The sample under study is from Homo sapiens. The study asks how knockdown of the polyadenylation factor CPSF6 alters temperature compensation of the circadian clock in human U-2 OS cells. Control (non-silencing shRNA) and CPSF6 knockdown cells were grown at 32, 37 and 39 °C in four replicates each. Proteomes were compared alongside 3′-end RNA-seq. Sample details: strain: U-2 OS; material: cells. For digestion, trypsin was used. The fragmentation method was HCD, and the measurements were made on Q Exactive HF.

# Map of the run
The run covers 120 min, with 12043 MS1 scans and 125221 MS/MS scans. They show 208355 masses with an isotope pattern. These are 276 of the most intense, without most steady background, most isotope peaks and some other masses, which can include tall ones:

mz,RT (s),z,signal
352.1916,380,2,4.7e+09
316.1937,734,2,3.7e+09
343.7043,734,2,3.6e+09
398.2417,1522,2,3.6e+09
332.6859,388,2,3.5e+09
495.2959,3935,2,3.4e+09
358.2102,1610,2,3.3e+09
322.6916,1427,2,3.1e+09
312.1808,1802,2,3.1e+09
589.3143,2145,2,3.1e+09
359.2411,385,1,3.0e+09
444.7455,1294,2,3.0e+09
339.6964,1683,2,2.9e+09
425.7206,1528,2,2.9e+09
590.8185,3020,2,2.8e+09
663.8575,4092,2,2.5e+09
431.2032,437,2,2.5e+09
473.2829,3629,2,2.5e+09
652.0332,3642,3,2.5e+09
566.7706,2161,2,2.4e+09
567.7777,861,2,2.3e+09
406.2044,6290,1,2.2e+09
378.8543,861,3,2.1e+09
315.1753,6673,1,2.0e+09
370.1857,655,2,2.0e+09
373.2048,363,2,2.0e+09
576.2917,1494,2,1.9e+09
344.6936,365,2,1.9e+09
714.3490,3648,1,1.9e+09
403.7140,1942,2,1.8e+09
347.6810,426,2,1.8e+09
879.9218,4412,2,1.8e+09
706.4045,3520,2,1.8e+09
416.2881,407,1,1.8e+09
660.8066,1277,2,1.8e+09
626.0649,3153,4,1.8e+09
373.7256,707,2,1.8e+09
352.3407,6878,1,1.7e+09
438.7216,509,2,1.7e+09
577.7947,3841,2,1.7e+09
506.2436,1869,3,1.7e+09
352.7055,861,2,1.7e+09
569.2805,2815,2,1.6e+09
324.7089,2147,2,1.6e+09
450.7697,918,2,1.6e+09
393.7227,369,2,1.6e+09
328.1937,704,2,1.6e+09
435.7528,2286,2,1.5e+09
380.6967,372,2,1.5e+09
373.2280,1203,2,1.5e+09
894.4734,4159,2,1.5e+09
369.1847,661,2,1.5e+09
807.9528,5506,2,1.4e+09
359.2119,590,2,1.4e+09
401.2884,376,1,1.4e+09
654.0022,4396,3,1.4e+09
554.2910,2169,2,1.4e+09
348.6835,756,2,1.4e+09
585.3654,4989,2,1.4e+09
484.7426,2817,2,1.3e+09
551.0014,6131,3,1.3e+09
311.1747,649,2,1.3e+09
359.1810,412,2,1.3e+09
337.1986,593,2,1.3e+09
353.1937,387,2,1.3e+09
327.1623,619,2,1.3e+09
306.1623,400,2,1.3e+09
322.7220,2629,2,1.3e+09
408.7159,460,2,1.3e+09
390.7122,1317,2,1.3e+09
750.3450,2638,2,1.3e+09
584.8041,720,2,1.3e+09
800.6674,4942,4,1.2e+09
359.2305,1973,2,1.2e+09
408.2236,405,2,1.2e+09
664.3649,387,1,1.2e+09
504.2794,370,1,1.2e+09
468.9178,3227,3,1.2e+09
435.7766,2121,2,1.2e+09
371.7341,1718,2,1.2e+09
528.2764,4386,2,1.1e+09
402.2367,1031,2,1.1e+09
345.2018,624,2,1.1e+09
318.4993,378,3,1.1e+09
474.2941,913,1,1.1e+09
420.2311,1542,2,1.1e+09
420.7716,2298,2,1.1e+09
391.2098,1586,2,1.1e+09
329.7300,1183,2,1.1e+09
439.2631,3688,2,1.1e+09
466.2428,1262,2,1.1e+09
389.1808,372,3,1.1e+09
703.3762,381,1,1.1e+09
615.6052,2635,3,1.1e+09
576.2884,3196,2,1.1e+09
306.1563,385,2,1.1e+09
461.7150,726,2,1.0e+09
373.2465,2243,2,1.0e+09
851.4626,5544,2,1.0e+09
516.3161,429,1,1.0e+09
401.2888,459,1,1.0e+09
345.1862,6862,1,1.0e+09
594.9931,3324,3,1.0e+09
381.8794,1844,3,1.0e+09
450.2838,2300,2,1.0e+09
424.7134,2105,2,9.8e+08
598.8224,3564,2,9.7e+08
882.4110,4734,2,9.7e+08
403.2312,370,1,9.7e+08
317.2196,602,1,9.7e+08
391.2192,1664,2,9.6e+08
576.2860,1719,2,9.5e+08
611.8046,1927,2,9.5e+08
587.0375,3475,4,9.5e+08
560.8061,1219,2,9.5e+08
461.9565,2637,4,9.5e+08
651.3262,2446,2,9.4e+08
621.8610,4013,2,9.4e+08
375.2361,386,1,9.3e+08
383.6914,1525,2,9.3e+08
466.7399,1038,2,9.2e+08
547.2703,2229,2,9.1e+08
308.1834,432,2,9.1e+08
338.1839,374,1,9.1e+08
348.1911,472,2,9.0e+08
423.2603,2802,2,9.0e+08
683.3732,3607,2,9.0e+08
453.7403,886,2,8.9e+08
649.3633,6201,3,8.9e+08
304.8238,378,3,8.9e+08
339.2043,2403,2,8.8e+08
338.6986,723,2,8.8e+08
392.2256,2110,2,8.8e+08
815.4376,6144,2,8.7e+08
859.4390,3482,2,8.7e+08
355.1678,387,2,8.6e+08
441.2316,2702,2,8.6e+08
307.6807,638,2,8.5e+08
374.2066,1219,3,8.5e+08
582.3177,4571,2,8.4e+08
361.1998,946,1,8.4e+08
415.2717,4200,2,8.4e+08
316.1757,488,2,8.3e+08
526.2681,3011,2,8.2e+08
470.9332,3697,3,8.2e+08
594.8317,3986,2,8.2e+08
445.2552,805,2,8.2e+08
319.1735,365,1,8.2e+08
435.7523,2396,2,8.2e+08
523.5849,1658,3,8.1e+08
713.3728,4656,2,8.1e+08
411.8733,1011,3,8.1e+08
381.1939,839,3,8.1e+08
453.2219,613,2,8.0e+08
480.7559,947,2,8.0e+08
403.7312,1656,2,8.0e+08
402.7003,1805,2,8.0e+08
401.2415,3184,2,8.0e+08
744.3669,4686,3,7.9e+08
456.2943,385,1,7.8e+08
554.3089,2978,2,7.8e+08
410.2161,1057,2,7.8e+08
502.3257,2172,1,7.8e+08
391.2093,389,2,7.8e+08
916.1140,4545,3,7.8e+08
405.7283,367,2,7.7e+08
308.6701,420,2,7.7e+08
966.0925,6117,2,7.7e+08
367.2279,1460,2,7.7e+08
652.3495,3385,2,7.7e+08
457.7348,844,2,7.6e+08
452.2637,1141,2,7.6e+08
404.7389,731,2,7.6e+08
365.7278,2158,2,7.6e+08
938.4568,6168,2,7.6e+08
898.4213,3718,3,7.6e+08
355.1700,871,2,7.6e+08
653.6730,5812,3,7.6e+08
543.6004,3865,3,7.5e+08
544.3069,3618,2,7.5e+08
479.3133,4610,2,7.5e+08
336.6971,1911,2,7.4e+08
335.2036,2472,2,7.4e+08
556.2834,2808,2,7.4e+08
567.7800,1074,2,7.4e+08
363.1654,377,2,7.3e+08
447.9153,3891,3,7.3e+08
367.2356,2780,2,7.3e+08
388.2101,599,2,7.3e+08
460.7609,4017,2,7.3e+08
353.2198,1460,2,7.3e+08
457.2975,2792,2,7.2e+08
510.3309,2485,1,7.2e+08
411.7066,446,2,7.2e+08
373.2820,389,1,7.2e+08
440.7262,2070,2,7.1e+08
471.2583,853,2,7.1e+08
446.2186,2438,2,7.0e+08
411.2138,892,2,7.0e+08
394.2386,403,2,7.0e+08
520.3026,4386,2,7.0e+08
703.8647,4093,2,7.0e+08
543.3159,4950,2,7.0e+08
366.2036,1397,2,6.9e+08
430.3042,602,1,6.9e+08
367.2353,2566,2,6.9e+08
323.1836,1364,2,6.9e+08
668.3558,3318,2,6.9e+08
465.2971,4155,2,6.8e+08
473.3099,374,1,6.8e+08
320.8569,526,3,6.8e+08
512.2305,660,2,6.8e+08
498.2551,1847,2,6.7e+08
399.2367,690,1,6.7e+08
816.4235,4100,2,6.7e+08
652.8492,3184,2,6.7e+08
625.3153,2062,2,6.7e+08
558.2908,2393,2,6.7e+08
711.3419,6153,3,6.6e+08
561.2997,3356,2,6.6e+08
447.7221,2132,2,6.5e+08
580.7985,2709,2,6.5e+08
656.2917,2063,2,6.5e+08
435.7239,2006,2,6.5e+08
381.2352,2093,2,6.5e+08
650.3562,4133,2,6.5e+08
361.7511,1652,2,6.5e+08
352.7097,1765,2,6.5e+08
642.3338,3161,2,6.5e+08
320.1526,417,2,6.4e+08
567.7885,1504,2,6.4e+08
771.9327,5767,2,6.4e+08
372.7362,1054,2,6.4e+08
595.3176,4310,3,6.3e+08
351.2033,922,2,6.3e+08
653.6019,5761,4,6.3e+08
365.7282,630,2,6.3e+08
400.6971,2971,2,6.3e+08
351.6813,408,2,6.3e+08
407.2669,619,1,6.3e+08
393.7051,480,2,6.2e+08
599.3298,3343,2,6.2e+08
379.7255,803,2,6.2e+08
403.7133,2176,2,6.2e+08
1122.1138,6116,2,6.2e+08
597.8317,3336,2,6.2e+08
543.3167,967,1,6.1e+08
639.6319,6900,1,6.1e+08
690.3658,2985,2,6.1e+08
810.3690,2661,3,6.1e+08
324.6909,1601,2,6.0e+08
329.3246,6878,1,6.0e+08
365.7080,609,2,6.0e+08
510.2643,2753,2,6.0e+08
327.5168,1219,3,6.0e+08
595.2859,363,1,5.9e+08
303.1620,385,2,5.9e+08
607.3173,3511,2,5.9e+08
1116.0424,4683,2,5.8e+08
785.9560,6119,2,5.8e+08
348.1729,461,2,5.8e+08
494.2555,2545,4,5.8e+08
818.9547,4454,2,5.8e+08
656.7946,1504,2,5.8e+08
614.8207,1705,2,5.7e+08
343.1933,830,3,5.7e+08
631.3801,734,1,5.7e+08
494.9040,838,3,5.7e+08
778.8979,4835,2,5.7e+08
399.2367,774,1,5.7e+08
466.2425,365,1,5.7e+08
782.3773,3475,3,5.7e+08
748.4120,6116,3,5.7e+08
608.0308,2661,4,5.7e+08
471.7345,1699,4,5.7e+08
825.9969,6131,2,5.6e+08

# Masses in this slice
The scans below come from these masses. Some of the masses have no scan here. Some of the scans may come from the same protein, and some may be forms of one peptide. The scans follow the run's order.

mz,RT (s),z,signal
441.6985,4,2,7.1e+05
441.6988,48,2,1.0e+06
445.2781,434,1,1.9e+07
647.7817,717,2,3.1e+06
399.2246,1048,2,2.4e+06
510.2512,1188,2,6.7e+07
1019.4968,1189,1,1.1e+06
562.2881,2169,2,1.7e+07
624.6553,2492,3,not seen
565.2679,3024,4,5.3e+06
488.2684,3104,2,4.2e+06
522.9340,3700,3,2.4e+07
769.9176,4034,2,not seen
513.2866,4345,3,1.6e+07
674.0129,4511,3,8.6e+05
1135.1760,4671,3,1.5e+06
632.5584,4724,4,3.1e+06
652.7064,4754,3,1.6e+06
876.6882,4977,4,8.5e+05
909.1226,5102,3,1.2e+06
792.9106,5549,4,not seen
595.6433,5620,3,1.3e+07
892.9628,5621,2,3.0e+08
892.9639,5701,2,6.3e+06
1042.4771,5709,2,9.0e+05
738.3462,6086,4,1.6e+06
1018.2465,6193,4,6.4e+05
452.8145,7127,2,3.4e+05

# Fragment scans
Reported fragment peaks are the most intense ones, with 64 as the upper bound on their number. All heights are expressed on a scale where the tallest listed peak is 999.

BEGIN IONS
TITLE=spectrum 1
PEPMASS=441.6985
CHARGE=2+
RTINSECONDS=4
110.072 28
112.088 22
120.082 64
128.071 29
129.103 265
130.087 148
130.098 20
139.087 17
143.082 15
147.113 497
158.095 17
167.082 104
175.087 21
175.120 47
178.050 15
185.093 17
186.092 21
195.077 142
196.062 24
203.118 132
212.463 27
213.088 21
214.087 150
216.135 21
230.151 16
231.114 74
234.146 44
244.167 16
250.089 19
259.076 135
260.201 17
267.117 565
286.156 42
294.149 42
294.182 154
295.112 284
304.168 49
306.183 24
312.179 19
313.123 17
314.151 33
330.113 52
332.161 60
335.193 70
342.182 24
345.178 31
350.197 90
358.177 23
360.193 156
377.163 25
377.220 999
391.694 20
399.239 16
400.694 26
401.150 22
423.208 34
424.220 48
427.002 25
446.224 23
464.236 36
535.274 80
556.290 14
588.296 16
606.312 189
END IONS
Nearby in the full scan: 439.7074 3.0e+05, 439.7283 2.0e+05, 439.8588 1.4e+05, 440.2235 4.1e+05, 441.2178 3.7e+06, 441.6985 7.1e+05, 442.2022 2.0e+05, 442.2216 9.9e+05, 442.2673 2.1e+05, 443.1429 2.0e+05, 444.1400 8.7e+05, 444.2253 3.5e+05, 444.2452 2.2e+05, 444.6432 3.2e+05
Marked peaks:
147.11  y1 +K
234.15  y2 +S
335.19  y3 +T
464.24  y4 +E
535.27  y5 +A
606.31  y6 +A
129.10  y1-H2O
130.09  y1-NH3
216.14  y2-H2O
446.22  y4-H2O
588.30  y6-H2O
213.09  b2-CH4SO
259.08  b2-H2O
330.11  b3-H2O
401.15  b4-H2O
Shortlist:
- EM(+15.99)AAETSK, 99%
Source protein: Paired amphipathic helix protein Sin3a (SIN3A, Q96ST3)

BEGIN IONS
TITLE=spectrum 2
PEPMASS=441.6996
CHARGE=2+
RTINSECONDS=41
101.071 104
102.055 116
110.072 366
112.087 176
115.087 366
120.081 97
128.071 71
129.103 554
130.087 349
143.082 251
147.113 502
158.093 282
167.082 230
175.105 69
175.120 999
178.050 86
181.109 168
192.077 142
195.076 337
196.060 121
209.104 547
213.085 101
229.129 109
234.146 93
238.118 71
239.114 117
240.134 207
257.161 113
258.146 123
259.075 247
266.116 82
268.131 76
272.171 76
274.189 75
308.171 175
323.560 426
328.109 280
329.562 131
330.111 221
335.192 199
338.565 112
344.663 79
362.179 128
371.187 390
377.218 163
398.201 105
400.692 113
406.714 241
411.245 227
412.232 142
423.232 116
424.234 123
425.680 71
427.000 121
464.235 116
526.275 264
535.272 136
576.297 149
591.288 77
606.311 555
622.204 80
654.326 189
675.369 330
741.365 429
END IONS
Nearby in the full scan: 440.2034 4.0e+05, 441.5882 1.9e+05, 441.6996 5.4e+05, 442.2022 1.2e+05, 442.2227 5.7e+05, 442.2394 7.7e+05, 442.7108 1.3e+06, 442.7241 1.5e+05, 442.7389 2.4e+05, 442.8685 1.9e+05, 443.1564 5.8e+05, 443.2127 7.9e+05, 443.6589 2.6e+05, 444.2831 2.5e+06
Same precursor as scan 1. Recurring here: that scan's y1, y2, y3, y4, y5 and y6.
Marked peaks:
147.11  y1 +K
234.15  y2 +S
335.19  y3 +T
464.24  y4 +E
535.27  y5 +A
606.31  y6 +A
129.10  y1-H2O
130.09  y1-NH3
213.09  b2-CH4SO
259.08  b2-H2O
330.11  b3-H2O
102.06  a1
Shortlist:
- EM(+15.99)AAETSK, 99%
Source protein: Paired amphipathic helix protein Sin3a (SIN3A, Q96ST3)

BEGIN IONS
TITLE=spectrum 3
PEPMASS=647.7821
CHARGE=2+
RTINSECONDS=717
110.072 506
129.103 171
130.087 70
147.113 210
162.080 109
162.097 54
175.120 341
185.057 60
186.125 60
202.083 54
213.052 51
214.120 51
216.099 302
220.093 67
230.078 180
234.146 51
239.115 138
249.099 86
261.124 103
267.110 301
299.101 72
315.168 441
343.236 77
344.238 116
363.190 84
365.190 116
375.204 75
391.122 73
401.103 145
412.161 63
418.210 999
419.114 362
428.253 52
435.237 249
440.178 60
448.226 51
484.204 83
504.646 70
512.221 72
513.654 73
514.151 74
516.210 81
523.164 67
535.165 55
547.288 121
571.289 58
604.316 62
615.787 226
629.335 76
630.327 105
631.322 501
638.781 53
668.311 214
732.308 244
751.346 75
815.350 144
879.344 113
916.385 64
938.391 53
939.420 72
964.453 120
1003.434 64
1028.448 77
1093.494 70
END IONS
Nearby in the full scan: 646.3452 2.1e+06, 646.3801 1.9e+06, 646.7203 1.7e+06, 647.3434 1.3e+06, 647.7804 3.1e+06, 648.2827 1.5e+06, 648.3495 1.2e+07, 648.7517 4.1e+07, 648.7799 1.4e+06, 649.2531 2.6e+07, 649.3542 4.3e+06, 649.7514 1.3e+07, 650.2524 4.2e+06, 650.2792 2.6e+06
Marked peaks:
147.11  y1 +K
363.19  y3 +TD
571.29  y5 +HA
1028.45  y8 +YFM(+15.99)
267.11  b2 +HE
129.10  y1-H2O
130.09  y1-NH3
964.45  y8-CH4SO
1093.49  y9-CH4SO
249.10  b2-H2O
412.16  b3-H2O
239.12  a2
615.79  precursor-CH4SO 2+
638.78  precursor-H2O 2+
110.07  H immonium
Shortlist:
- HEYFM(+15.99)HATDK, 90%
Source protein: Dystroglycan 1 (DAG1, Q14118)

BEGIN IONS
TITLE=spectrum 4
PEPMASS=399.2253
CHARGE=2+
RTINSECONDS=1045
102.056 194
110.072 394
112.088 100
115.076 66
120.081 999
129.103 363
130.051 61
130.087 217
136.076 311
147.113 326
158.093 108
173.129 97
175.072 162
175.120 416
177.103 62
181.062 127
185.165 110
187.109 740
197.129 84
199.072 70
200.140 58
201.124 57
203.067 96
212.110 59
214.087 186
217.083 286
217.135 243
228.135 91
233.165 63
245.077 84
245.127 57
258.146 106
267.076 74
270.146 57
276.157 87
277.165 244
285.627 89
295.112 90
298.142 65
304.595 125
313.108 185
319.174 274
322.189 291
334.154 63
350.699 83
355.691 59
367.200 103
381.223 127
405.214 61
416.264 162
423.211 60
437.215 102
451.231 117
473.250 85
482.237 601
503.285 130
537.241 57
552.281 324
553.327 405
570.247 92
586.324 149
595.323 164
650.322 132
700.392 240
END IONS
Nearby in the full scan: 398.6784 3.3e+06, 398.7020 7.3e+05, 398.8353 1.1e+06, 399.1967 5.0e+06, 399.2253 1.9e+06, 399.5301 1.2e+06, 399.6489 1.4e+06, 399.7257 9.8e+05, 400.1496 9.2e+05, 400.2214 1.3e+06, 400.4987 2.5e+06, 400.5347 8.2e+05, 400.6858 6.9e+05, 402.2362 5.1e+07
Marked peaks: no assignments
Shortlist: unknown

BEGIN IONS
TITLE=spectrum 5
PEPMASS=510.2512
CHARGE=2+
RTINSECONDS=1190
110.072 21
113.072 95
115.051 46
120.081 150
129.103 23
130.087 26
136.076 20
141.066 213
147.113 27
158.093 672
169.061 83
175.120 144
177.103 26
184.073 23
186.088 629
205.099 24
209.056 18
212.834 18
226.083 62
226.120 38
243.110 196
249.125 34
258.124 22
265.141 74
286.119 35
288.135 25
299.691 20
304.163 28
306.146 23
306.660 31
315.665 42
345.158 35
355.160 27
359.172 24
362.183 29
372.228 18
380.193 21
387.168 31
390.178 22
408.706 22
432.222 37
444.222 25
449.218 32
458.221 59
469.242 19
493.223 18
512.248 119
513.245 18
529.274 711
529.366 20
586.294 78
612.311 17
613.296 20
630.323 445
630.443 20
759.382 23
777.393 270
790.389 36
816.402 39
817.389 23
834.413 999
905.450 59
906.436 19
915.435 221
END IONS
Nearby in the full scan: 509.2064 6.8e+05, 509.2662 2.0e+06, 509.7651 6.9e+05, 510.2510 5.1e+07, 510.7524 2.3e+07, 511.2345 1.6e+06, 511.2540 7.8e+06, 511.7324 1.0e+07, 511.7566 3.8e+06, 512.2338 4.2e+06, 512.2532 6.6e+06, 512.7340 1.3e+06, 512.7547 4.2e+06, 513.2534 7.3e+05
Marked peaks:
175.12  y1 +R
304.16  y2 +E
432.22  y3 +Q
529.27  y4 +P
265.14  y4 2+
630.32  y5 +T
315.67  y5 2+
777.39  y6 +F
834.41  y7 +G
905.45  y8 +A
186.09  b2 +NA
243.11  b3 +G
390.18  b4 +F
512.25  y4-NH3
612.31  y5-H2O
613.30  y5-NH3
306.66  y5-H2O 2+
759.38  y6-H2O
380.19  y6-H2O 2+
816.40  y7-H2O
817.39  y7-NH3
408.71  y7-H2O 2+
444.22  y8-H2O 2+
169.06  b2-NH3
226.08  b3-NH3
158.09  a2
362.18  a4
177.10  internal-GF-CO
205.10  internal-GF
226.12  internal-PQ
249.13  internal-FT
288.14  internal-GFT-H2O
306.15  internal-GFT
355.16  internal-PQE
120.08  F immonium
Shortlist:
- NAGFTPQER, 99%
Source protein: DNA repair nuclease/redox regulator APEX1 (APEX1, P27695)

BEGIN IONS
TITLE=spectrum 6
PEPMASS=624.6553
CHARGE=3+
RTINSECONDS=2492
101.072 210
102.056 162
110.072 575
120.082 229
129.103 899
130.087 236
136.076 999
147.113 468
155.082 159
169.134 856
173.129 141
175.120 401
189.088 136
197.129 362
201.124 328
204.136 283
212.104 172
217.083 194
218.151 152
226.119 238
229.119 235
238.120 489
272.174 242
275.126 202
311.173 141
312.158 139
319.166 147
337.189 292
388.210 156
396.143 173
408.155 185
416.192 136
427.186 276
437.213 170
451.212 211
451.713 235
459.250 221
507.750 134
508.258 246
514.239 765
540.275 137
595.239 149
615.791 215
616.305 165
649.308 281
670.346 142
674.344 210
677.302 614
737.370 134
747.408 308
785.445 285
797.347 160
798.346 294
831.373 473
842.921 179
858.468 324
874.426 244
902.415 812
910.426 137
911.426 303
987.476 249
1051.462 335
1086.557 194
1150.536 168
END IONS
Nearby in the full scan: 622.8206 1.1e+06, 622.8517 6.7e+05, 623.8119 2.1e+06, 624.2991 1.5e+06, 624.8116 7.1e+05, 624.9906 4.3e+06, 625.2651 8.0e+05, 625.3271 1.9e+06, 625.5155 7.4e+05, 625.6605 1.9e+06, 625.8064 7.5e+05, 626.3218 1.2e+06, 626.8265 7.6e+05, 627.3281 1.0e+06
Marked peaks: no assignments
Shortlist: unassigned

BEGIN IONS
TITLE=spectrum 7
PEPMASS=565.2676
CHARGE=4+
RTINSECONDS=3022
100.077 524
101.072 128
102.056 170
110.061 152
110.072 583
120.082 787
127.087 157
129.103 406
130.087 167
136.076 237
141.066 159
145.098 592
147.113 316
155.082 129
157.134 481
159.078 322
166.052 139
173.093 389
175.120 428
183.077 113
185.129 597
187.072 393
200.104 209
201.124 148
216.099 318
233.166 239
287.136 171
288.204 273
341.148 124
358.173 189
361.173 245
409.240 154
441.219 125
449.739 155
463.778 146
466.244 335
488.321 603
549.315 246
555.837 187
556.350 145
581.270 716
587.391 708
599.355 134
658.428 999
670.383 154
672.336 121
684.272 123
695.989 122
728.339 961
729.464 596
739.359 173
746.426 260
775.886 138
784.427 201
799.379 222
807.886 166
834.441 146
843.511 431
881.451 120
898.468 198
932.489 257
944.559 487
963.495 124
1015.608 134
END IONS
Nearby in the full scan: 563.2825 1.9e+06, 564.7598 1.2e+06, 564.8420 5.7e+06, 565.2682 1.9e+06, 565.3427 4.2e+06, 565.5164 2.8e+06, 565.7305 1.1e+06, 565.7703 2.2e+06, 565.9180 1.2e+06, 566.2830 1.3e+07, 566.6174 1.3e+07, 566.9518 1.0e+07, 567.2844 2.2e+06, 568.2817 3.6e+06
Marked peaks:
147.11  y1 +K
549.32  y5
834.44  y8 +DAV
963.50  y9 +E
739.36  y13 2+
807.89  y14 2+ +H
695.99  y19 3+
173.09  b2 +AT
129.10  y1-H2O
130.09  y1-NH3
775.89  y14-CH4SO 2+
799.38  y14-NH3 2+
155.08  b2-H2O
341.15  b4-H2O
145.10  a2
102.06  E immonium
110.07  H immonium
120.08  F immonium
Shortlist:
- ATGEADVHFETHEDAVAAM(+15.99)LK, 90%
Source protein: G-rich sequence factor 1 (GRSF1, Q12849)
Likely also present: LATNAAVTVLR/2 at m/z 564.84, with y1 175.12, b2 185.13, y2 288.20, y4 488.32, y5 587.39, y6 658.43, y7 729.46, y8 843.51, y9 944.56

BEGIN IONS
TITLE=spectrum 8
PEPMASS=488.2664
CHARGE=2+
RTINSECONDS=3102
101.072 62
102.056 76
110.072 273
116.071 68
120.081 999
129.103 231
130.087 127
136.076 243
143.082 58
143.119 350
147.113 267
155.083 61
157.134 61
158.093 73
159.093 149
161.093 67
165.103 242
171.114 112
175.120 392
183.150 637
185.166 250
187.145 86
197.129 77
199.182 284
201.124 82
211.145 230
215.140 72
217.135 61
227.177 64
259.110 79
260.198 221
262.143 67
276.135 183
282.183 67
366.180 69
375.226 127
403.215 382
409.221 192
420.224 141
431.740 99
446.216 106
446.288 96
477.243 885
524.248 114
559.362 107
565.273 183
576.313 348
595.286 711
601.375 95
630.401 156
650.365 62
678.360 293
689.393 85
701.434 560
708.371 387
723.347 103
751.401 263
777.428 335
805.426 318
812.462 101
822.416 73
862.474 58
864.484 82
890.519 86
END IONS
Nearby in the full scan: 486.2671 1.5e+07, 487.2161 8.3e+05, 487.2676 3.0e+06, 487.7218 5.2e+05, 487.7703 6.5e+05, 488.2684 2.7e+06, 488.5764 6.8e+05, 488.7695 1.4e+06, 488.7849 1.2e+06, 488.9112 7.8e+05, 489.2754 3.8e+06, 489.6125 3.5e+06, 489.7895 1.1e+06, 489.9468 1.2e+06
Marked peaks:
175.12  y1 +R
409.22  y3 +SF
524.25  y4 +D
595.29  y5 +A
708.37  y6 +L
805.43  y7 +P
403.22  y7 2+
171.11  b2 +AV
158.09  y1-NH3
143.12  a2
282.18  internal-PLA
120.08  F immonium
Shortlist:
- AVPLADSFR, 99%
Source protein: DNA repair nuclease/redox regulator APEX1 (APEX1, P27695)

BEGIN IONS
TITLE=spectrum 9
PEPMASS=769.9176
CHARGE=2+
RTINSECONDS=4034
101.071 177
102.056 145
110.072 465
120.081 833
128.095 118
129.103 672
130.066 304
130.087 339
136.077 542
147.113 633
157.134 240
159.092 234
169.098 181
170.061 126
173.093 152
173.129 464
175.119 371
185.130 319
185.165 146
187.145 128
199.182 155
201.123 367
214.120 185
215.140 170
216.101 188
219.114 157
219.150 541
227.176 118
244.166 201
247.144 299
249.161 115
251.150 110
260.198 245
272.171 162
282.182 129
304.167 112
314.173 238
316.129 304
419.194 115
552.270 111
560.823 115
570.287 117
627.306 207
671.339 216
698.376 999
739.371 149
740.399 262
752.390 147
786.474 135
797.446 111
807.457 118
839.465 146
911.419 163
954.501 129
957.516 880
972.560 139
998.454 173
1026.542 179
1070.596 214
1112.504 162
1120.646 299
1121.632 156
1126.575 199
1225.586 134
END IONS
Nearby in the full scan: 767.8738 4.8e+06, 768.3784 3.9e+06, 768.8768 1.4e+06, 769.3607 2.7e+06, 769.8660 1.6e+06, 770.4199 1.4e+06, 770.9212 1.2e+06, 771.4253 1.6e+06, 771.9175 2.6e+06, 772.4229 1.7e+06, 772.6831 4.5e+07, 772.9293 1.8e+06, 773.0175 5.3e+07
Marked peaks:
147.11  y1 +K
627.31  y5
740.40  y6 +L
839.47  y7 +V
1120.65  y10 +PAL
560.82  y10 2+
247.14  b2 +FV
304.17  b3 +G
419.19  b4 +D
129.10  y1-H2O
130.09  y1-NH3
219.15  a2
282.18  internal-PAL
110.07  H immonium
120.08  F immonium
Shortlist:
- FVGDPALVLN(+0.98)DIHK, 90%
Source protein: Dystroglycan 1 (DAG1, Q14118)

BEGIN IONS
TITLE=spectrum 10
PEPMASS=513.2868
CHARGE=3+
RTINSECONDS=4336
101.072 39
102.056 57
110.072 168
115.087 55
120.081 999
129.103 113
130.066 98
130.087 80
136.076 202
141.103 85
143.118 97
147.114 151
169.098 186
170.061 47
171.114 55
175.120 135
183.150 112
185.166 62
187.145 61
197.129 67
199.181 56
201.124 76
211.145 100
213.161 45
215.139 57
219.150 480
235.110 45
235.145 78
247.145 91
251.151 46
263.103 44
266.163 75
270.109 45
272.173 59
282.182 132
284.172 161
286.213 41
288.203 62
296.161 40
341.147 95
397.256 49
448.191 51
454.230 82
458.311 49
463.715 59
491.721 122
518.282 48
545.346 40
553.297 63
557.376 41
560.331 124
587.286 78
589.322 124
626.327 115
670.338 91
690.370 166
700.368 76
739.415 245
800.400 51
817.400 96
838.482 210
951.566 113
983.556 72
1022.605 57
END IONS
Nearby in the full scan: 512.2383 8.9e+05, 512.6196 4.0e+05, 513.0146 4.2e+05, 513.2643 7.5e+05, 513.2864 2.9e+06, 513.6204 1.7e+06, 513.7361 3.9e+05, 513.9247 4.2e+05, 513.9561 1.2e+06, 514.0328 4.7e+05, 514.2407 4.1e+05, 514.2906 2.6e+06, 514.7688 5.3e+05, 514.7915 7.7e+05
Compared with scan 9, the neutral mass is about 0.98 Da lighter. Shared peaks include scan 9's b2 and y1. Shifted by that mass, divided by the ion's charge: scan 9's y5 to 626.33, y6 to 739.42, y7 to 838.48, y10 2+ to 560.33.
Marked peaks:
147.11  y1 +K
284.17  y2 +H
397.26  y3 +I
626.33  y5 +ND
739.42  y6 +L
838.48  y7 +V
951.57  y8 +L
1022.61  y9 +A
560.33  y10 2+ +P
247.15  b2 +FV
587.29  b6
700.37  b7 +L
129.10  y1-H2O
130.09  y1-NH3
266.16  y2-H2O
219.15  a2
141.10  internal-PA-CO
169.10  internal-PA
185.17  internal-LV-CO
213.16  internal-LV
251.15  internal-IH
270.11  internal-GDP
282.18  internal-PAL
341.15  internal-GDPA
110.07  H immonium
120.08  F immonium
Shortlist:
- FVGDPALVLNDIHK, 99%
Source protein: Dystroglycan 1 (DAG1, Q14118)

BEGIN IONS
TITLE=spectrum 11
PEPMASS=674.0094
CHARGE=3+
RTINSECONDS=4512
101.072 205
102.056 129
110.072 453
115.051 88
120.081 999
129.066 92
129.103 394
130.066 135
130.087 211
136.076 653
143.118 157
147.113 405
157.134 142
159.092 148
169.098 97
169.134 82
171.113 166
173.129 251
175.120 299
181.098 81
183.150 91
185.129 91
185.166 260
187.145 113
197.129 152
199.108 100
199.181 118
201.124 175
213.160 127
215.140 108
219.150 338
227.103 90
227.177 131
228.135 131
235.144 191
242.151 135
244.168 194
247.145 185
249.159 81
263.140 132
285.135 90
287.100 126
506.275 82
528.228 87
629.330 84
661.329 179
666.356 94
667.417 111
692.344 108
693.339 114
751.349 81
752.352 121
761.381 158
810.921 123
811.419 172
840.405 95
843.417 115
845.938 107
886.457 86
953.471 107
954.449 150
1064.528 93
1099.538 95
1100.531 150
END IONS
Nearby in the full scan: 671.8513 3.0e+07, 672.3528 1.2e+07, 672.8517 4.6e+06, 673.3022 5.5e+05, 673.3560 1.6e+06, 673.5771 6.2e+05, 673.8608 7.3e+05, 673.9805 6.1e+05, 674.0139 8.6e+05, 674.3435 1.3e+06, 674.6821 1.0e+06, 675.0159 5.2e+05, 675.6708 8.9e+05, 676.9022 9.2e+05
Marked peaks:
147.11  y1 +K
661.33  y11 2+
761.38  y13 2+ +SI
810.92  y14 2+ +V
115.05  b2 +GG
287.10  b4 +GD
129.10  y1-H2O
130.09  y1-NH3
629.33  y11-CH4SO 2+
102.06  E immonium
110.07  H immonium
120.08  F immonium
811.42  y14 2+ 13C
Shortlist:
- GGGDLVSIHSM(+15.99)AELEFITK, 90%
Source protein: C-type mannose receptor 2 (MRC2, Q9UBG0)

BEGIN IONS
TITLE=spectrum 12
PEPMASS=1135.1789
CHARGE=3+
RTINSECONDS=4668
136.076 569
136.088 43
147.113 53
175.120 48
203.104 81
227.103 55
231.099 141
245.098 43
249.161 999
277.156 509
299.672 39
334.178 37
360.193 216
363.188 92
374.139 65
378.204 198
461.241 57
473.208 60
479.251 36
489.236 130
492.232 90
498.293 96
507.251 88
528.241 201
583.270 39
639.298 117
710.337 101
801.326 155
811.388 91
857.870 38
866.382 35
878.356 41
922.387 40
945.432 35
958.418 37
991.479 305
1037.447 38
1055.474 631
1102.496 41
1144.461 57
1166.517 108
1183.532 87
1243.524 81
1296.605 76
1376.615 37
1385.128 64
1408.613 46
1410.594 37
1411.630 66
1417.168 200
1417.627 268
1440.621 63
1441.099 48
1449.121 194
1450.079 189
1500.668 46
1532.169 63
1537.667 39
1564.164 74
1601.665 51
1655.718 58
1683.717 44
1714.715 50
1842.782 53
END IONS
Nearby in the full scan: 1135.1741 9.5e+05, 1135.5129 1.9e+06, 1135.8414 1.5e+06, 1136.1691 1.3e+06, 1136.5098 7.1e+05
Marked peaks:
147.11  y1 +K
363.19  y3 +SE
492.23  y4 +E
639.30  y5 +F
710.34  y6 +A
811.39  y7 +T
958.42  y8 +M(+15.99)
1055.47  y9 +P
528.24  y9 2+
1183.53  y10 +Q
1296.61  y11 +I
1411.63  y12 +D
1449.12  y24 2+
1564.16  y26 2+ +TE
277.16  b2 +YI
378.20  b3 +T
507.25  b4 +E
991.48  y9-CH4SO
1166.52  y10-NH3
583.27  y10-H2O 2+
1440.62  y24-NH3 2+
1532.17  y26-CH4SO 2+
360.19  b3-H2O
489.24  b4-H2O
866.38  b14-H2O 2+
249.16  a2
479.25  a4
203.10  internal-TE-CO
227.10  internal-EP
231.10  internal-TE
245.10  internal-PM(+15.99)
374.14  internal-PEM(+15.99)
473.21  internal-PEM(+15.99)V
136.08  Y immonium
Shortlist:
- YITEPEM(+15.99)VFEEHEVNEDIQPM(+15.99)TAFESEK, 99%
Source protein: G-rich sequence factor 1 (GRSF1, Q12849)

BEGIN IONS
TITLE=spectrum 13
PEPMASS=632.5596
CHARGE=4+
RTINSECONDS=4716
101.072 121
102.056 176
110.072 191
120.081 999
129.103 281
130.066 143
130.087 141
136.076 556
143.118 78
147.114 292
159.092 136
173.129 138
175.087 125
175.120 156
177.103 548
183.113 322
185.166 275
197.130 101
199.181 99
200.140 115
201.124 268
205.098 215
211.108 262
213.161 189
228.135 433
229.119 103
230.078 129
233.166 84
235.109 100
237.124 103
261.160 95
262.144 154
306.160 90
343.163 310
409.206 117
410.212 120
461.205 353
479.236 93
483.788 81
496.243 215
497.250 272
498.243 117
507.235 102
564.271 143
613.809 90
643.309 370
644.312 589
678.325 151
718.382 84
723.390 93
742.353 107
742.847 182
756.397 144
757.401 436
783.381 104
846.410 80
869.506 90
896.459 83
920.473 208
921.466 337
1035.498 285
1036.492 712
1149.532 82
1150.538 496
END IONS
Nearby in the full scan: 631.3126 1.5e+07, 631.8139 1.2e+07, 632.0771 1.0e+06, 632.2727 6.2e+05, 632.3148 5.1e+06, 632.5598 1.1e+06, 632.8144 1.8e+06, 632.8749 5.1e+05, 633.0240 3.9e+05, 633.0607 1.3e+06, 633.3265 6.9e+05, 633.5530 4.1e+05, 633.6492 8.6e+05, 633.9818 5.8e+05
Marked peaks:
147.11  y1 +K
723.39  y6
564.27  y10 2+
613.81  y11 2+ +V
678.33  y12 2+ +E
742.85  y13 2+ +E
205.10  b2 +GF
129.10  y1-H2O
130.09  y1-NH3
498.24  y9-NH3 2+
783.38  y14-H2O 2+
177.10  a2
102.06  E immonium
110.07  H immonium
120.08  F immonium
136.08  Y immonium
Shortlist:
- GFGFVTYATVEEVDAAM(+15.99)N(+0.98)ARPHK, 80%
Source protein: Heterogeneous nuclear ribonucleoprotein A1 (HNRNPA1, P09651) (or a close relative), if the peptide is right

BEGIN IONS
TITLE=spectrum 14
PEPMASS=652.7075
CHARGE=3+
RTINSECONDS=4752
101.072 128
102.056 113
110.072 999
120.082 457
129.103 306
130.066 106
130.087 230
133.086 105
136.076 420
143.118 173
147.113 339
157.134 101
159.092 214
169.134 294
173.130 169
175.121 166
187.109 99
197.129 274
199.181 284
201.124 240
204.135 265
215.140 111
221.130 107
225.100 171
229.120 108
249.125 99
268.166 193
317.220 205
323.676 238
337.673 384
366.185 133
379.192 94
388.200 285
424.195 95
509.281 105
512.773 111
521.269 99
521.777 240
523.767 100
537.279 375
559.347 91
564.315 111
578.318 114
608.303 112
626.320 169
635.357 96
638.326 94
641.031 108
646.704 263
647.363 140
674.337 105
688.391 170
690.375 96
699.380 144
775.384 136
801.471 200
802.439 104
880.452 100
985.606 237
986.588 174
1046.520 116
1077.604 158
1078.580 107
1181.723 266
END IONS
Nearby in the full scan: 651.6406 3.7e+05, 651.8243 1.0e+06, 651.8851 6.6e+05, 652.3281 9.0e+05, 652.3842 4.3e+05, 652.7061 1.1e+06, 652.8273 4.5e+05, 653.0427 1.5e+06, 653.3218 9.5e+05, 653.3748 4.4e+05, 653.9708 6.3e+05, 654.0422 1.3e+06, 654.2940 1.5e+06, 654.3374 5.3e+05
Marked peaks:
147.11  y1 +K
204.14  y2 +G
317.22  y3 +L
559.35  y5 +LE
688.39  y6 +E
801.47  y7 +I
985.61  y9 +AI
1181.72  y11 +PV
225.10  b2 +HS
424.20  b4 +AQ
537.28  b5 +I
674.34  b6 +H
337.67  b6 2+
775.38  b7 +T
388.20  b7 2+
521.78  b10 2+ +PVA
578.32  b11 2+ +I
699.38  b13 2+ +IE
129.10  y1-H2O
130.09  y1-NH3
187.11  y2-NH3
379.19  b7-H2O 2+
512.77  b10-H2O 2+
690.38  b13-H2O 2+
509.28  a5
646.70  precursor-H2O 3+
169.13  internal-PV-CO
197.13  internal-PV
268.17  internal-PVA
101.07  Q immonium
102.06  E immonium
110.07  H immonium
Shortlist:
- HSAQIHTPVAIIELELGK, 99%
Source protein: COMM domain-containing protein 1 (COMMD1, Q8N668)

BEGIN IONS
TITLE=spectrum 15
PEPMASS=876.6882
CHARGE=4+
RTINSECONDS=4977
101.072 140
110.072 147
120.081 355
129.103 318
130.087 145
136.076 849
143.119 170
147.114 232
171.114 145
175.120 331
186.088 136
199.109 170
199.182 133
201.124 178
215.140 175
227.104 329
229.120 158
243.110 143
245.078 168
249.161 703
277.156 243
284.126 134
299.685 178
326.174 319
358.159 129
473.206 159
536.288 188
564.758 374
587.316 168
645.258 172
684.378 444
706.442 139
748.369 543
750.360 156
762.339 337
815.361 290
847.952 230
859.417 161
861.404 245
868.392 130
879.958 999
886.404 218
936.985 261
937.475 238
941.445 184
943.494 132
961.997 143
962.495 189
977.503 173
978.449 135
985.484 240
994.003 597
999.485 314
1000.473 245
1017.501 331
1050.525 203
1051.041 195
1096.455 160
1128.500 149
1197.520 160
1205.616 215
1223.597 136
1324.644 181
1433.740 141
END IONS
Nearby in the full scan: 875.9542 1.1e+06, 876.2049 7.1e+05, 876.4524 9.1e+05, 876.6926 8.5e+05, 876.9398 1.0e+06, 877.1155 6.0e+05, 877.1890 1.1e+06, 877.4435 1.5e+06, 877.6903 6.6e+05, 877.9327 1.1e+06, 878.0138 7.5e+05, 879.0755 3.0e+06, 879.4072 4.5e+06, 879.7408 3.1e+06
Marked peaks:
175.12  y1 +R
536.29  y4 +M(+15.99)TI
748.37  y6 +PD
977.50  y8 +TK
1205.62  y10 +DI
1433.74  y12 +EV
879.96  y15 2+ +PEV
936.99  y16 2+ +N
994.00  y17 2+ +N
1050.53  y18 2+ +I
277.16  b2 +YL
587.32  y5-CH4SO
847.95  y15-CH4SO 2+
962.00  y17-CH4SO 2+
985.48  y17-NH3 2+
249.16  a2
326.17  internal-PEV
473.21  internal-PEVM(+15.99)
645.26  internal-PEVM(+15.99)GD
101.07  Q immonium
136.08  Y immonium
962.50  y17-CH4SO 2+ 13C
Shortlist:
- YLPEVM(+15.99)GDGLANQINNPEVEVDITKPDM(+15.99)TIR, 90%
Source protein: Glypican-1 (GPC1, P35052)

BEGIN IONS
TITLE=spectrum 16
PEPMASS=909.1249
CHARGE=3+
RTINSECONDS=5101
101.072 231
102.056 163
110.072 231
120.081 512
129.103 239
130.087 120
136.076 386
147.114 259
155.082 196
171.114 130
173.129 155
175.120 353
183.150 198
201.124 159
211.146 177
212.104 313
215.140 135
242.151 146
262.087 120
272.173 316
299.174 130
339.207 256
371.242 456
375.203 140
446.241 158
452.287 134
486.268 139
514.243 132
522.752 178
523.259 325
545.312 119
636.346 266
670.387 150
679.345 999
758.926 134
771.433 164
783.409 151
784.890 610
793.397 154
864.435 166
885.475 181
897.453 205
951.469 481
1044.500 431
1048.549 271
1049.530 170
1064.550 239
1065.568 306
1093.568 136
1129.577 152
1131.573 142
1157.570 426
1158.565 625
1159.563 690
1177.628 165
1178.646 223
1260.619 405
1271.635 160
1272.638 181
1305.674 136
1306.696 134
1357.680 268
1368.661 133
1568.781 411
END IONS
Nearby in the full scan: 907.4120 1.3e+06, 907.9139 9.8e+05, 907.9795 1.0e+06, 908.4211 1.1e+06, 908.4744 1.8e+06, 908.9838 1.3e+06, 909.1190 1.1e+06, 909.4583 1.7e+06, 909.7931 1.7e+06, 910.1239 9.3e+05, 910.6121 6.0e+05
Marked peaks:
175.12  y1 +R
272.17  y2 +P
371.24  y3 +V
486.27  y4 +D
670.39  y6 +AL
771.43  y7 +T
885.48  y8 +N
1048.55  y9 +Y
1260.62  y11 +PD
1357.68  y12 +P
679.35  y12 2+
1568.78  y15 +PGG
784.89  y15 2+
1158.57  y21 2+
523.26  b5
636.35  b6 +L
783.41  b7 +F
897.45  b8 +N
1044.50  b9 +M(+15.99)
522.75  b9 2+
1157.57  b10 +L
1368.66  b13 +PGG
514.24  b9-NH3 2+
1129.58  a10
155.08  internal-PG
183.15  internal-LP-CO
211.15  internal-LP
212.10  internal-PGG
262.09  internal-NM(+15.99)
375.20  internal-LFN
110.07  H immonium
120.08  F immonium
136.08  Y immonium
Shortlist:
- GTNHLLFNM(+15.99)LPGGPPDYNTALDVPR, 99%
Source protein: Exostosin-2 (EXT2, Q93063)

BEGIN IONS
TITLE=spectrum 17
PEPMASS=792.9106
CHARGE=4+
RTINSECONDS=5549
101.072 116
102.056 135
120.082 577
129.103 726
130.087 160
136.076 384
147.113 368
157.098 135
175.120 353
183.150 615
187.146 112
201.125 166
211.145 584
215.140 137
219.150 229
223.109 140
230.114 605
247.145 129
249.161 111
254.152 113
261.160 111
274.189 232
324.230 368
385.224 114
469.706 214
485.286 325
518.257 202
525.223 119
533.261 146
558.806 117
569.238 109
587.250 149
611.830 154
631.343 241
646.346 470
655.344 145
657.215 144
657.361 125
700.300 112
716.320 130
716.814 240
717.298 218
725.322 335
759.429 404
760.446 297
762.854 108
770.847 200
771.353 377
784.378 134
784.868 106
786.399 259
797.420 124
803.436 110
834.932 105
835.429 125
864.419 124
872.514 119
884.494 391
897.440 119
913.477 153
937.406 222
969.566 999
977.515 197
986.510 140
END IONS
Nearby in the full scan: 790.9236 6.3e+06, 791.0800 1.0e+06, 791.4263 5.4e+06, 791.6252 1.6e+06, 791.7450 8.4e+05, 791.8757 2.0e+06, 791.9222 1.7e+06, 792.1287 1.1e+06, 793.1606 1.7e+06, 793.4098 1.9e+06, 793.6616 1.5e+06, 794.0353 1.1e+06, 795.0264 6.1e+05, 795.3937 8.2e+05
Marked peaks:
147.11  y1 +K
533.26  y4 +QEE
646.35  y5 +L
759.43  y6 +I
872.51  y7 +L
969.57  y8 +P
485.29  y8 2+
558.81  y9 2+ +M(+15.99)
786.40  y14 2+
834.93  y15 2+ +P
157.10  b2 +GV
254.15  b3 +P
130.09  y1-NH3
129.10  a2
324.23  internal-PII
657.36  internal-PIIFAD
101.07  Q immonium
102.06  E immonium
120.08  F immonium
835.43  y15 2+ 13C
Shortlist:
- GVPIIFADELDDSKPPPSSSM(+15.99)PLILQEEK, 90%
Source protein: Dystroglycan 1 (DAG1, Q14118)

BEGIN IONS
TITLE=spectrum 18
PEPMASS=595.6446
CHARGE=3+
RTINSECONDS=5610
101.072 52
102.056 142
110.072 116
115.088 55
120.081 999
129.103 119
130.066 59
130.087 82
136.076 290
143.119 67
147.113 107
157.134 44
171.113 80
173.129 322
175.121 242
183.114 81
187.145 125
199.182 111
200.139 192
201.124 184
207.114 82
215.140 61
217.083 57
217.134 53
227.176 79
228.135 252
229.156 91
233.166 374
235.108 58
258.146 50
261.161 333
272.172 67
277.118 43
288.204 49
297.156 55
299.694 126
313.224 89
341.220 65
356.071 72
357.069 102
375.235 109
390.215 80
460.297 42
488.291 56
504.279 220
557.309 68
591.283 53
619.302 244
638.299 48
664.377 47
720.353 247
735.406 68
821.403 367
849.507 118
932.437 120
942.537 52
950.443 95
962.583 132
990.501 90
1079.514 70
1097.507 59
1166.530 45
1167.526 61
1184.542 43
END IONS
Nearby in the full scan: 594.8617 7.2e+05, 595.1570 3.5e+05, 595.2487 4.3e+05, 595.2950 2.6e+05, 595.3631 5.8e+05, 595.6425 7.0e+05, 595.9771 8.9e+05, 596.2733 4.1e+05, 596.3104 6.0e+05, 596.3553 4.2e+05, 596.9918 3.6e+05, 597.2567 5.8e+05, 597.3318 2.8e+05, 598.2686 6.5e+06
Marked peaks:
175.12  y1 +R
288.20  y2 +L
375.24  y3 +S
504.28  y4 +E
619.30  y5 +D
720.35  y6 +T
821.40  y7 +T
950.44  y8 +E
1097.51  y9 +F
1184.54  y10 +S
261.16  b2 +LF
488.29  b5 +IGG
932.44  y8-H2O
1079.51  y9-H2O
1166.53  y10-H2O
1167.53  y10-NH3
233.17  a2
143.12  internal-IG-CO
171.11  internal-IG
173.13  internal-LS-CO
183.11  internal-LS-H2O
201.12  internal-LS
207.11  internal-SF-CO
217.08  internal-TD
228.14  internal-IGG
235.11  internal-SF
258.15  internal-GLS
277.12  internal-FE
341.22  internal-IGGL
102.06  E immonium
120.08  F immonium
Shortlist:
- LFIGGLSFETTDESLR, 99%
Source protein: Heterogeneous nuclear ribonucleoprotein A1 (HNRNPA1, P09651) (or a close relative)

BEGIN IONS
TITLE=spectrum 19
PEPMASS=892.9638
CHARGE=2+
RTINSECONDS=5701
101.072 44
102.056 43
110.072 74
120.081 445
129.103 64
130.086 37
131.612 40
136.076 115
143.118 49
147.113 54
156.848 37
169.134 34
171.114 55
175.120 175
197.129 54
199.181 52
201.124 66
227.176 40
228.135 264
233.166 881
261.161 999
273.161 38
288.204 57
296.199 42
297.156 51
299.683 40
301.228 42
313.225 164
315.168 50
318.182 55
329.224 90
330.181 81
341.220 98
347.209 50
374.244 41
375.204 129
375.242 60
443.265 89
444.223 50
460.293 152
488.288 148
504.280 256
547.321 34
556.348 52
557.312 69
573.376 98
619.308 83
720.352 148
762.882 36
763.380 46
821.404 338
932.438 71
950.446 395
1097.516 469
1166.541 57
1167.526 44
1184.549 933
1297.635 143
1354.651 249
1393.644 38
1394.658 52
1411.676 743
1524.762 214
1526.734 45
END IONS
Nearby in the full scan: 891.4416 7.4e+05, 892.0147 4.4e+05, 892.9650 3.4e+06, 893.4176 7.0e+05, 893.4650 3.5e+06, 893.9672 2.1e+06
The same neutral mass as scan 18, in a different charge state, but 2 min later. Shared peaks include that scan's y2, y4, y5, y6, y7, y8, y9 and y10.
Marked peaks:
175.12  y1 +R
288.20  y2 +L
504.28  y4 +ES
619.31  y5 +D
720.35  y6 +T
821.40  y7 +T
950.45  y8 +E
1097.52  y9 +F
1184.55  y10 +S
1297.64  y11 +L
1354.65  y12 +G
1411.68  y13 +G
1524.76  y14 +I
762.88  y14 2+
261.16  b2 +LF
374.24  b3 +I
488.29  b5 +GG
932.44  y8-H2O
1166.54  y10-H2O
1167.53  y10-NH3
1394.66  y13-NH3
233.17  a2
460.29  a5
143.12  internal-IG-CO
171.11  internal-IG
201.12  internal-LS
228.14  internal-IGG
315.17  internal-GGLS
318.18  internal-FIG
341.22  internal-IGGL
375.20  internal-FIGG
102.06  E immonium
120.08  F immonium
763.38  y14 2+ 13C
Shortlist:
- LFIGGLSFETTDESLR, 99%
Source protein: Heterogeneous nuclear ribonucleoprotein A1 (HNRNPA1, P09651) (or a close relative)

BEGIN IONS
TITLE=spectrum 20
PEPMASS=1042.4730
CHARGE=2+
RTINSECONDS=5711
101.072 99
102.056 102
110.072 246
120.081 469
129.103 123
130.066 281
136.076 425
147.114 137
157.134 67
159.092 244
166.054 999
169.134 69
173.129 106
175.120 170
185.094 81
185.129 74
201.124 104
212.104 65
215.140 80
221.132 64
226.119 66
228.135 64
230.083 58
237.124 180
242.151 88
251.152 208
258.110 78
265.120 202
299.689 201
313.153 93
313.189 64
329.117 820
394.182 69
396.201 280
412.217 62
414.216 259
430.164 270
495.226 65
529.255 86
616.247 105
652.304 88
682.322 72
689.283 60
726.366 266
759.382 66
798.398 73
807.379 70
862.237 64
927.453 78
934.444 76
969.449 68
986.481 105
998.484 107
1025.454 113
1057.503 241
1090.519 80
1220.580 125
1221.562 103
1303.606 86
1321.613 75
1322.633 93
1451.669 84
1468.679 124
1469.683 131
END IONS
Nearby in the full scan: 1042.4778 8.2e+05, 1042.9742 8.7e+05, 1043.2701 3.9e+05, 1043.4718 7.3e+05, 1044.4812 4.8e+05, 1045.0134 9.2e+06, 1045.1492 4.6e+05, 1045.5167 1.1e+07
Marked peaks:
166.05  y1 +M(+15.99)
329.12  y2 +Y
430.16  y3 +T
616.25  y4 +W
251.15  b2 +HL
414.22  b3 +Y
726.37  b6 +PNT
986.48  b8 +PY
1057.50  b9 +A
529.26  b9 2+
1220.58  b10 +Y
1321.61  b11 +T
1468.68  b12 +F
102.06  y1-CH4SO
265.12  y2-CH4SO
396.20  b3-H2O
969.45  b8-NH3
1303.61  b11-H2O
652.30  b11-H2O 2+
1451.67  b12-NH3
212.10  internal-PN
313.15  internal-PNT
495.23  internal-PYAY
110.07  H immonium
120.08  F immonium
136.08  Y immonium
159.09  W immonium
1469.68  b12 13C
Shortlist:
- HLYPNTPYAYTFWTYM(+15.99), 99%
Source protein: DNA repair nuclease/redox regulator APEX1 (APEX1, P27695)

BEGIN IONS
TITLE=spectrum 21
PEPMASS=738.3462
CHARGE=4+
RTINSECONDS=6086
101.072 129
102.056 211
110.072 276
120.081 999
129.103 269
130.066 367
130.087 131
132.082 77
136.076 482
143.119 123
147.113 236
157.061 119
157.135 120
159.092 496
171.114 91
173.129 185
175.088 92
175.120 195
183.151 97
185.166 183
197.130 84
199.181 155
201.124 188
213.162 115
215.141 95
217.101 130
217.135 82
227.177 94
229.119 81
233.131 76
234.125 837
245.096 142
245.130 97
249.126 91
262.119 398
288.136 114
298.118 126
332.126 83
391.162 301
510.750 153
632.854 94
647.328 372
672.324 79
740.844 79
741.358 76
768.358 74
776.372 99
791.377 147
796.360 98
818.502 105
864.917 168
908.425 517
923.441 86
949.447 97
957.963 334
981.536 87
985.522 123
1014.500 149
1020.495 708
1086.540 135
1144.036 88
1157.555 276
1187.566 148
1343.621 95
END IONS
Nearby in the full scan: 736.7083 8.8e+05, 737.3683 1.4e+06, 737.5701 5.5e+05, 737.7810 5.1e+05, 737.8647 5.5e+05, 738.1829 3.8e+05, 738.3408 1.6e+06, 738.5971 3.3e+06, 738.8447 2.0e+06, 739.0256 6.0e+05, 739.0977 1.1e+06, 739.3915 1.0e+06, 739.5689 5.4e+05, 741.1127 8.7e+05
Marked peaks:
175.12  y1 +R
647.33  y5
776.37  y6 +E
923.44  y7 +F
1020.50  y8 +P
510.75  y8 2+
1157.56  y9 +H
1343.62  y10 +W
672.32  y10 2+
740.84  y11 2+ +H
791.38  y12 2+ +T
864.92  y13 2+ +F
908.43  y14 2+ +S
957.96  y15 2+ +V
1014.50  y16 2+ +L
1086.54  y18 2+ +GS
1144.04  y19 2+ +D
1187.57  y20 2+ +S
262.12  b2 +NF
391.16  b3 +E
949.45  y15-NH3 2+
245.10  b2-NH3
234.13  a2
173.13  internal-SL-CO
185.17  internal-LV-CO
201.12  internal-SL
213.16  internal-LV
217.14  internal-PF-CO
245.13  internal-PF
249.13  internal-FT
102.06  E immonium
110.07  H immonium
120.08  F immonium
159.09  W immonium
Shortlist:
- NFEWSDGSLVSFTHWHPFEPNNFR, 99%
Source protein: C-type mannose receptor 2 (MRC2, Q9UBG0)

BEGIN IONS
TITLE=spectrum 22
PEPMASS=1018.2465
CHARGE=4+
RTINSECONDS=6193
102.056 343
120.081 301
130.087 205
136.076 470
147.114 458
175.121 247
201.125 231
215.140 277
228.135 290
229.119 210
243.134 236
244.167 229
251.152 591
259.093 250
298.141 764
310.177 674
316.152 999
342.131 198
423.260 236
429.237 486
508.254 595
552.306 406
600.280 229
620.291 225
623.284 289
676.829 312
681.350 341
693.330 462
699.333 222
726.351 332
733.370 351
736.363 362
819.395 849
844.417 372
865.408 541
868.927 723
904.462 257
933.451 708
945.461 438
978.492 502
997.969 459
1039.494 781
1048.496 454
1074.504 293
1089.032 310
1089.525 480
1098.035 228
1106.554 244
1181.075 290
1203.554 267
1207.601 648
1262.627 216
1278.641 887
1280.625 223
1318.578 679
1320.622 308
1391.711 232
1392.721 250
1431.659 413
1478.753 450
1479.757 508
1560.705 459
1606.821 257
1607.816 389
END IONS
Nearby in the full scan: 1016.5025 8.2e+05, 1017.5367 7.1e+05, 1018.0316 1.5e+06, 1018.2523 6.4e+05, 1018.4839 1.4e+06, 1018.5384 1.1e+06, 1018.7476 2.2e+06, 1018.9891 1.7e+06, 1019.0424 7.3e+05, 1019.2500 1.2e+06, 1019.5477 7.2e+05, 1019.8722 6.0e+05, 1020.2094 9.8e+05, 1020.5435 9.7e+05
Marked peaks:
147.11  y1 +K
310.18  y2 +Y
423.26  y3 +I
552.31  y4 +E
681.35  y5 +E
844.42  y6 +Y
945.46  y7 +T
1074.50  y8 +E
1203.55  y9 +E
1318.58  y10 +D
1431.66  y11 +I
1560.71  y12 +E
251.15  b2 +LH
600.28  b5 +AYD
865.41  b7 +QH
978.49  b8 +L
620.29  b10 2+ +NM(+15.99)
676.83  b11 2+ +I
733.37  b12 2+ +L
508.25  b13 3+ +G
819.40  b14 2+ +D
868.93  b15 2+ +V
933.45  b16 2+ +E
997.97  b17 2+ +E
1048.50  b18 2+ +T
699.33  b18 3+
1098.04  b19 2+ +V
130.09  y1-NH3
1039.49  b18-H2O 2+
1089.03  b19-H2O 2+
1089.53  b19-NH3 2+
201.13  internal-TV
215.14  internal-TI
228.14  internal-LN
229.12  internal-VE
243.13  internal-IE
259.09  internal-EE
102.06  E immonium
136.08  Y immonium
Shortlist:
- LHAYDQHLNM(+15.99)ILGDVEETVTTIEIDEETYEEIYK, 90%
Source protein: U6 snRNA-associated Sm-like protein LSm3 (LSM3, P62310)

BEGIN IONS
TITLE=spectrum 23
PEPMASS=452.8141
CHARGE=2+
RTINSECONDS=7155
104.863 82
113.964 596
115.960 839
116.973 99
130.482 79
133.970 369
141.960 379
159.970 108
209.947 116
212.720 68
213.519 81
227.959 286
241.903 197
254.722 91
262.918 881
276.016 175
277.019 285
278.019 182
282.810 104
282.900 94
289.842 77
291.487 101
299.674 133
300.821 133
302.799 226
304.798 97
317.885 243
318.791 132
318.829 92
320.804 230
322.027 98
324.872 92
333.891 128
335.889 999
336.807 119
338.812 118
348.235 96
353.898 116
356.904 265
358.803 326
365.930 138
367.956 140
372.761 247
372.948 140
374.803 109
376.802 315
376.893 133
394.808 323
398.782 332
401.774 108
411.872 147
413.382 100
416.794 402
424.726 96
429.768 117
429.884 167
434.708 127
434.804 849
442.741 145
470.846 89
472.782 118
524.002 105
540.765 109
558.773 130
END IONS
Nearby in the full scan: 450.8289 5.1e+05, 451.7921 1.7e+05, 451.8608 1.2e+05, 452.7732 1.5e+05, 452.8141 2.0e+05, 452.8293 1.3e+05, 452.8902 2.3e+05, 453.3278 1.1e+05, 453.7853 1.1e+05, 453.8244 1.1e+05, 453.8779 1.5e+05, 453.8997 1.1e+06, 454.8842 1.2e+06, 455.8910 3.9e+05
Marked peaks: no assignments
Shortlist: no peptide assigned

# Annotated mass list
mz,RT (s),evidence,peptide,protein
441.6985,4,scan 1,EM(+15.99)AAETSK,SIN3A
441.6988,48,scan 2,EM(+15.99)AAETSK,SIN3A
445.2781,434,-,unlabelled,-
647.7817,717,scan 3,HEYFM(+15.99)HATDK,DAG1
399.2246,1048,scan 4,unlabelled,-
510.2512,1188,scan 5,NAGFTPQER,APEX1
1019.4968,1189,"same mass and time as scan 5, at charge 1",NAGFTPQER,APEX1
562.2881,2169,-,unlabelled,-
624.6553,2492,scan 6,unlabelled,-
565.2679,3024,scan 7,ATGEADVHFETHEDAVAAM(+15.99)LK,GRSF1
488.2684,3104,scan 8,AVPLADSFR,APEX1
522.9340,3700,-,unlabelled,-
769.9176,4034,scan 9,FVGDPALVLN(+0.98)DIHK,DAG1
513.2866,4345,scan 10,FVGDPALVLNDIHK,DAG1
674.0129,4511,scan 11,GGGDLVSIHSM(+15.99)AELEFITK,MRC2
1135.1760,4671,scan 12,YITEPEM(+15.99)VFEEHEVNEDIQPM(+15.99)TAFESEK,GRSF1
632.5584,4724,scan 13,GFGFVTYATVEEVDAAM(+15.99)N(+0.98)ARPHK (uncertain),"HNRNPA1 (or a close relative), if the peptide is right"
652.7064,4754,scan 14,HSAQIHTPVAIIELELGK,COMMD1
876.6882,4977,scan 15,YLPEVM(+15.99)GDGLANQINNPEVEVDITKPDM(+15.99)TIR,GPC1
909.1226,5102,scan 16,GTNHLLFNM(+15.99)LPGGPPDYNTALDVPR,EXT2
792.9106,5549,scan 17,GVPIIFADELDDSKPPPSSSM(+15.99)PLILQEEK,DAG1
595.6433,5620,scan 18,LFIGGLSFETTDESLR,HNRNPA1 (or a close relative)
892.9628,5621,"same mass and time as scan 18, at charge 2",LFIGGLSFETTDESLR,HNRNPA1 (or a close relative)
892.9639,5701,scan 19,LFIGGLSFETTDESLR,HNRNPA1 (or a close relative)
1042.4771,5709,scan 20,HLYPNTPYAYTFWTYM(+15.99),APEX1
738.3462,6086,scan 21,NFEWSDGSLVSFTHWHPFEPNNFR,MRC2
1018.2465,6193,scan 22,LHAYDQHLNM(+15.99)ILGDVEETVTTIEIDEETYEEIYK,LSM3
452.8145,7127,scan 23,unlabelled,-

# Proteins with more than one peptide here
- Scans 3, 9, 10 and 17: 3 peptides of Dystroglycan 1 (DAG1, Q14118). These scans cover residues 573-582, 612-625 and 795-823 of its 895 residues.
- Scans 5, 8 and 20: 3 peptides of DNA repair nuclease/redox regulator APEX1 (APEX1, P27695). These scans cover residues 229-237 and 246-270 of its 318 residues.
- Scans 7 and 12: 2 peptides of G-rich sequence factor 1 (GRSF1, Q12849). These scans cover residues 349-376 and 439-459 of its 480 residues.
- Scans 11 and 21: 2 peptides of C-type mannose receptor 2 (MRC2, Q9UBG0). These scans cover residues 413-431 and 452-475 of its 1479 residues.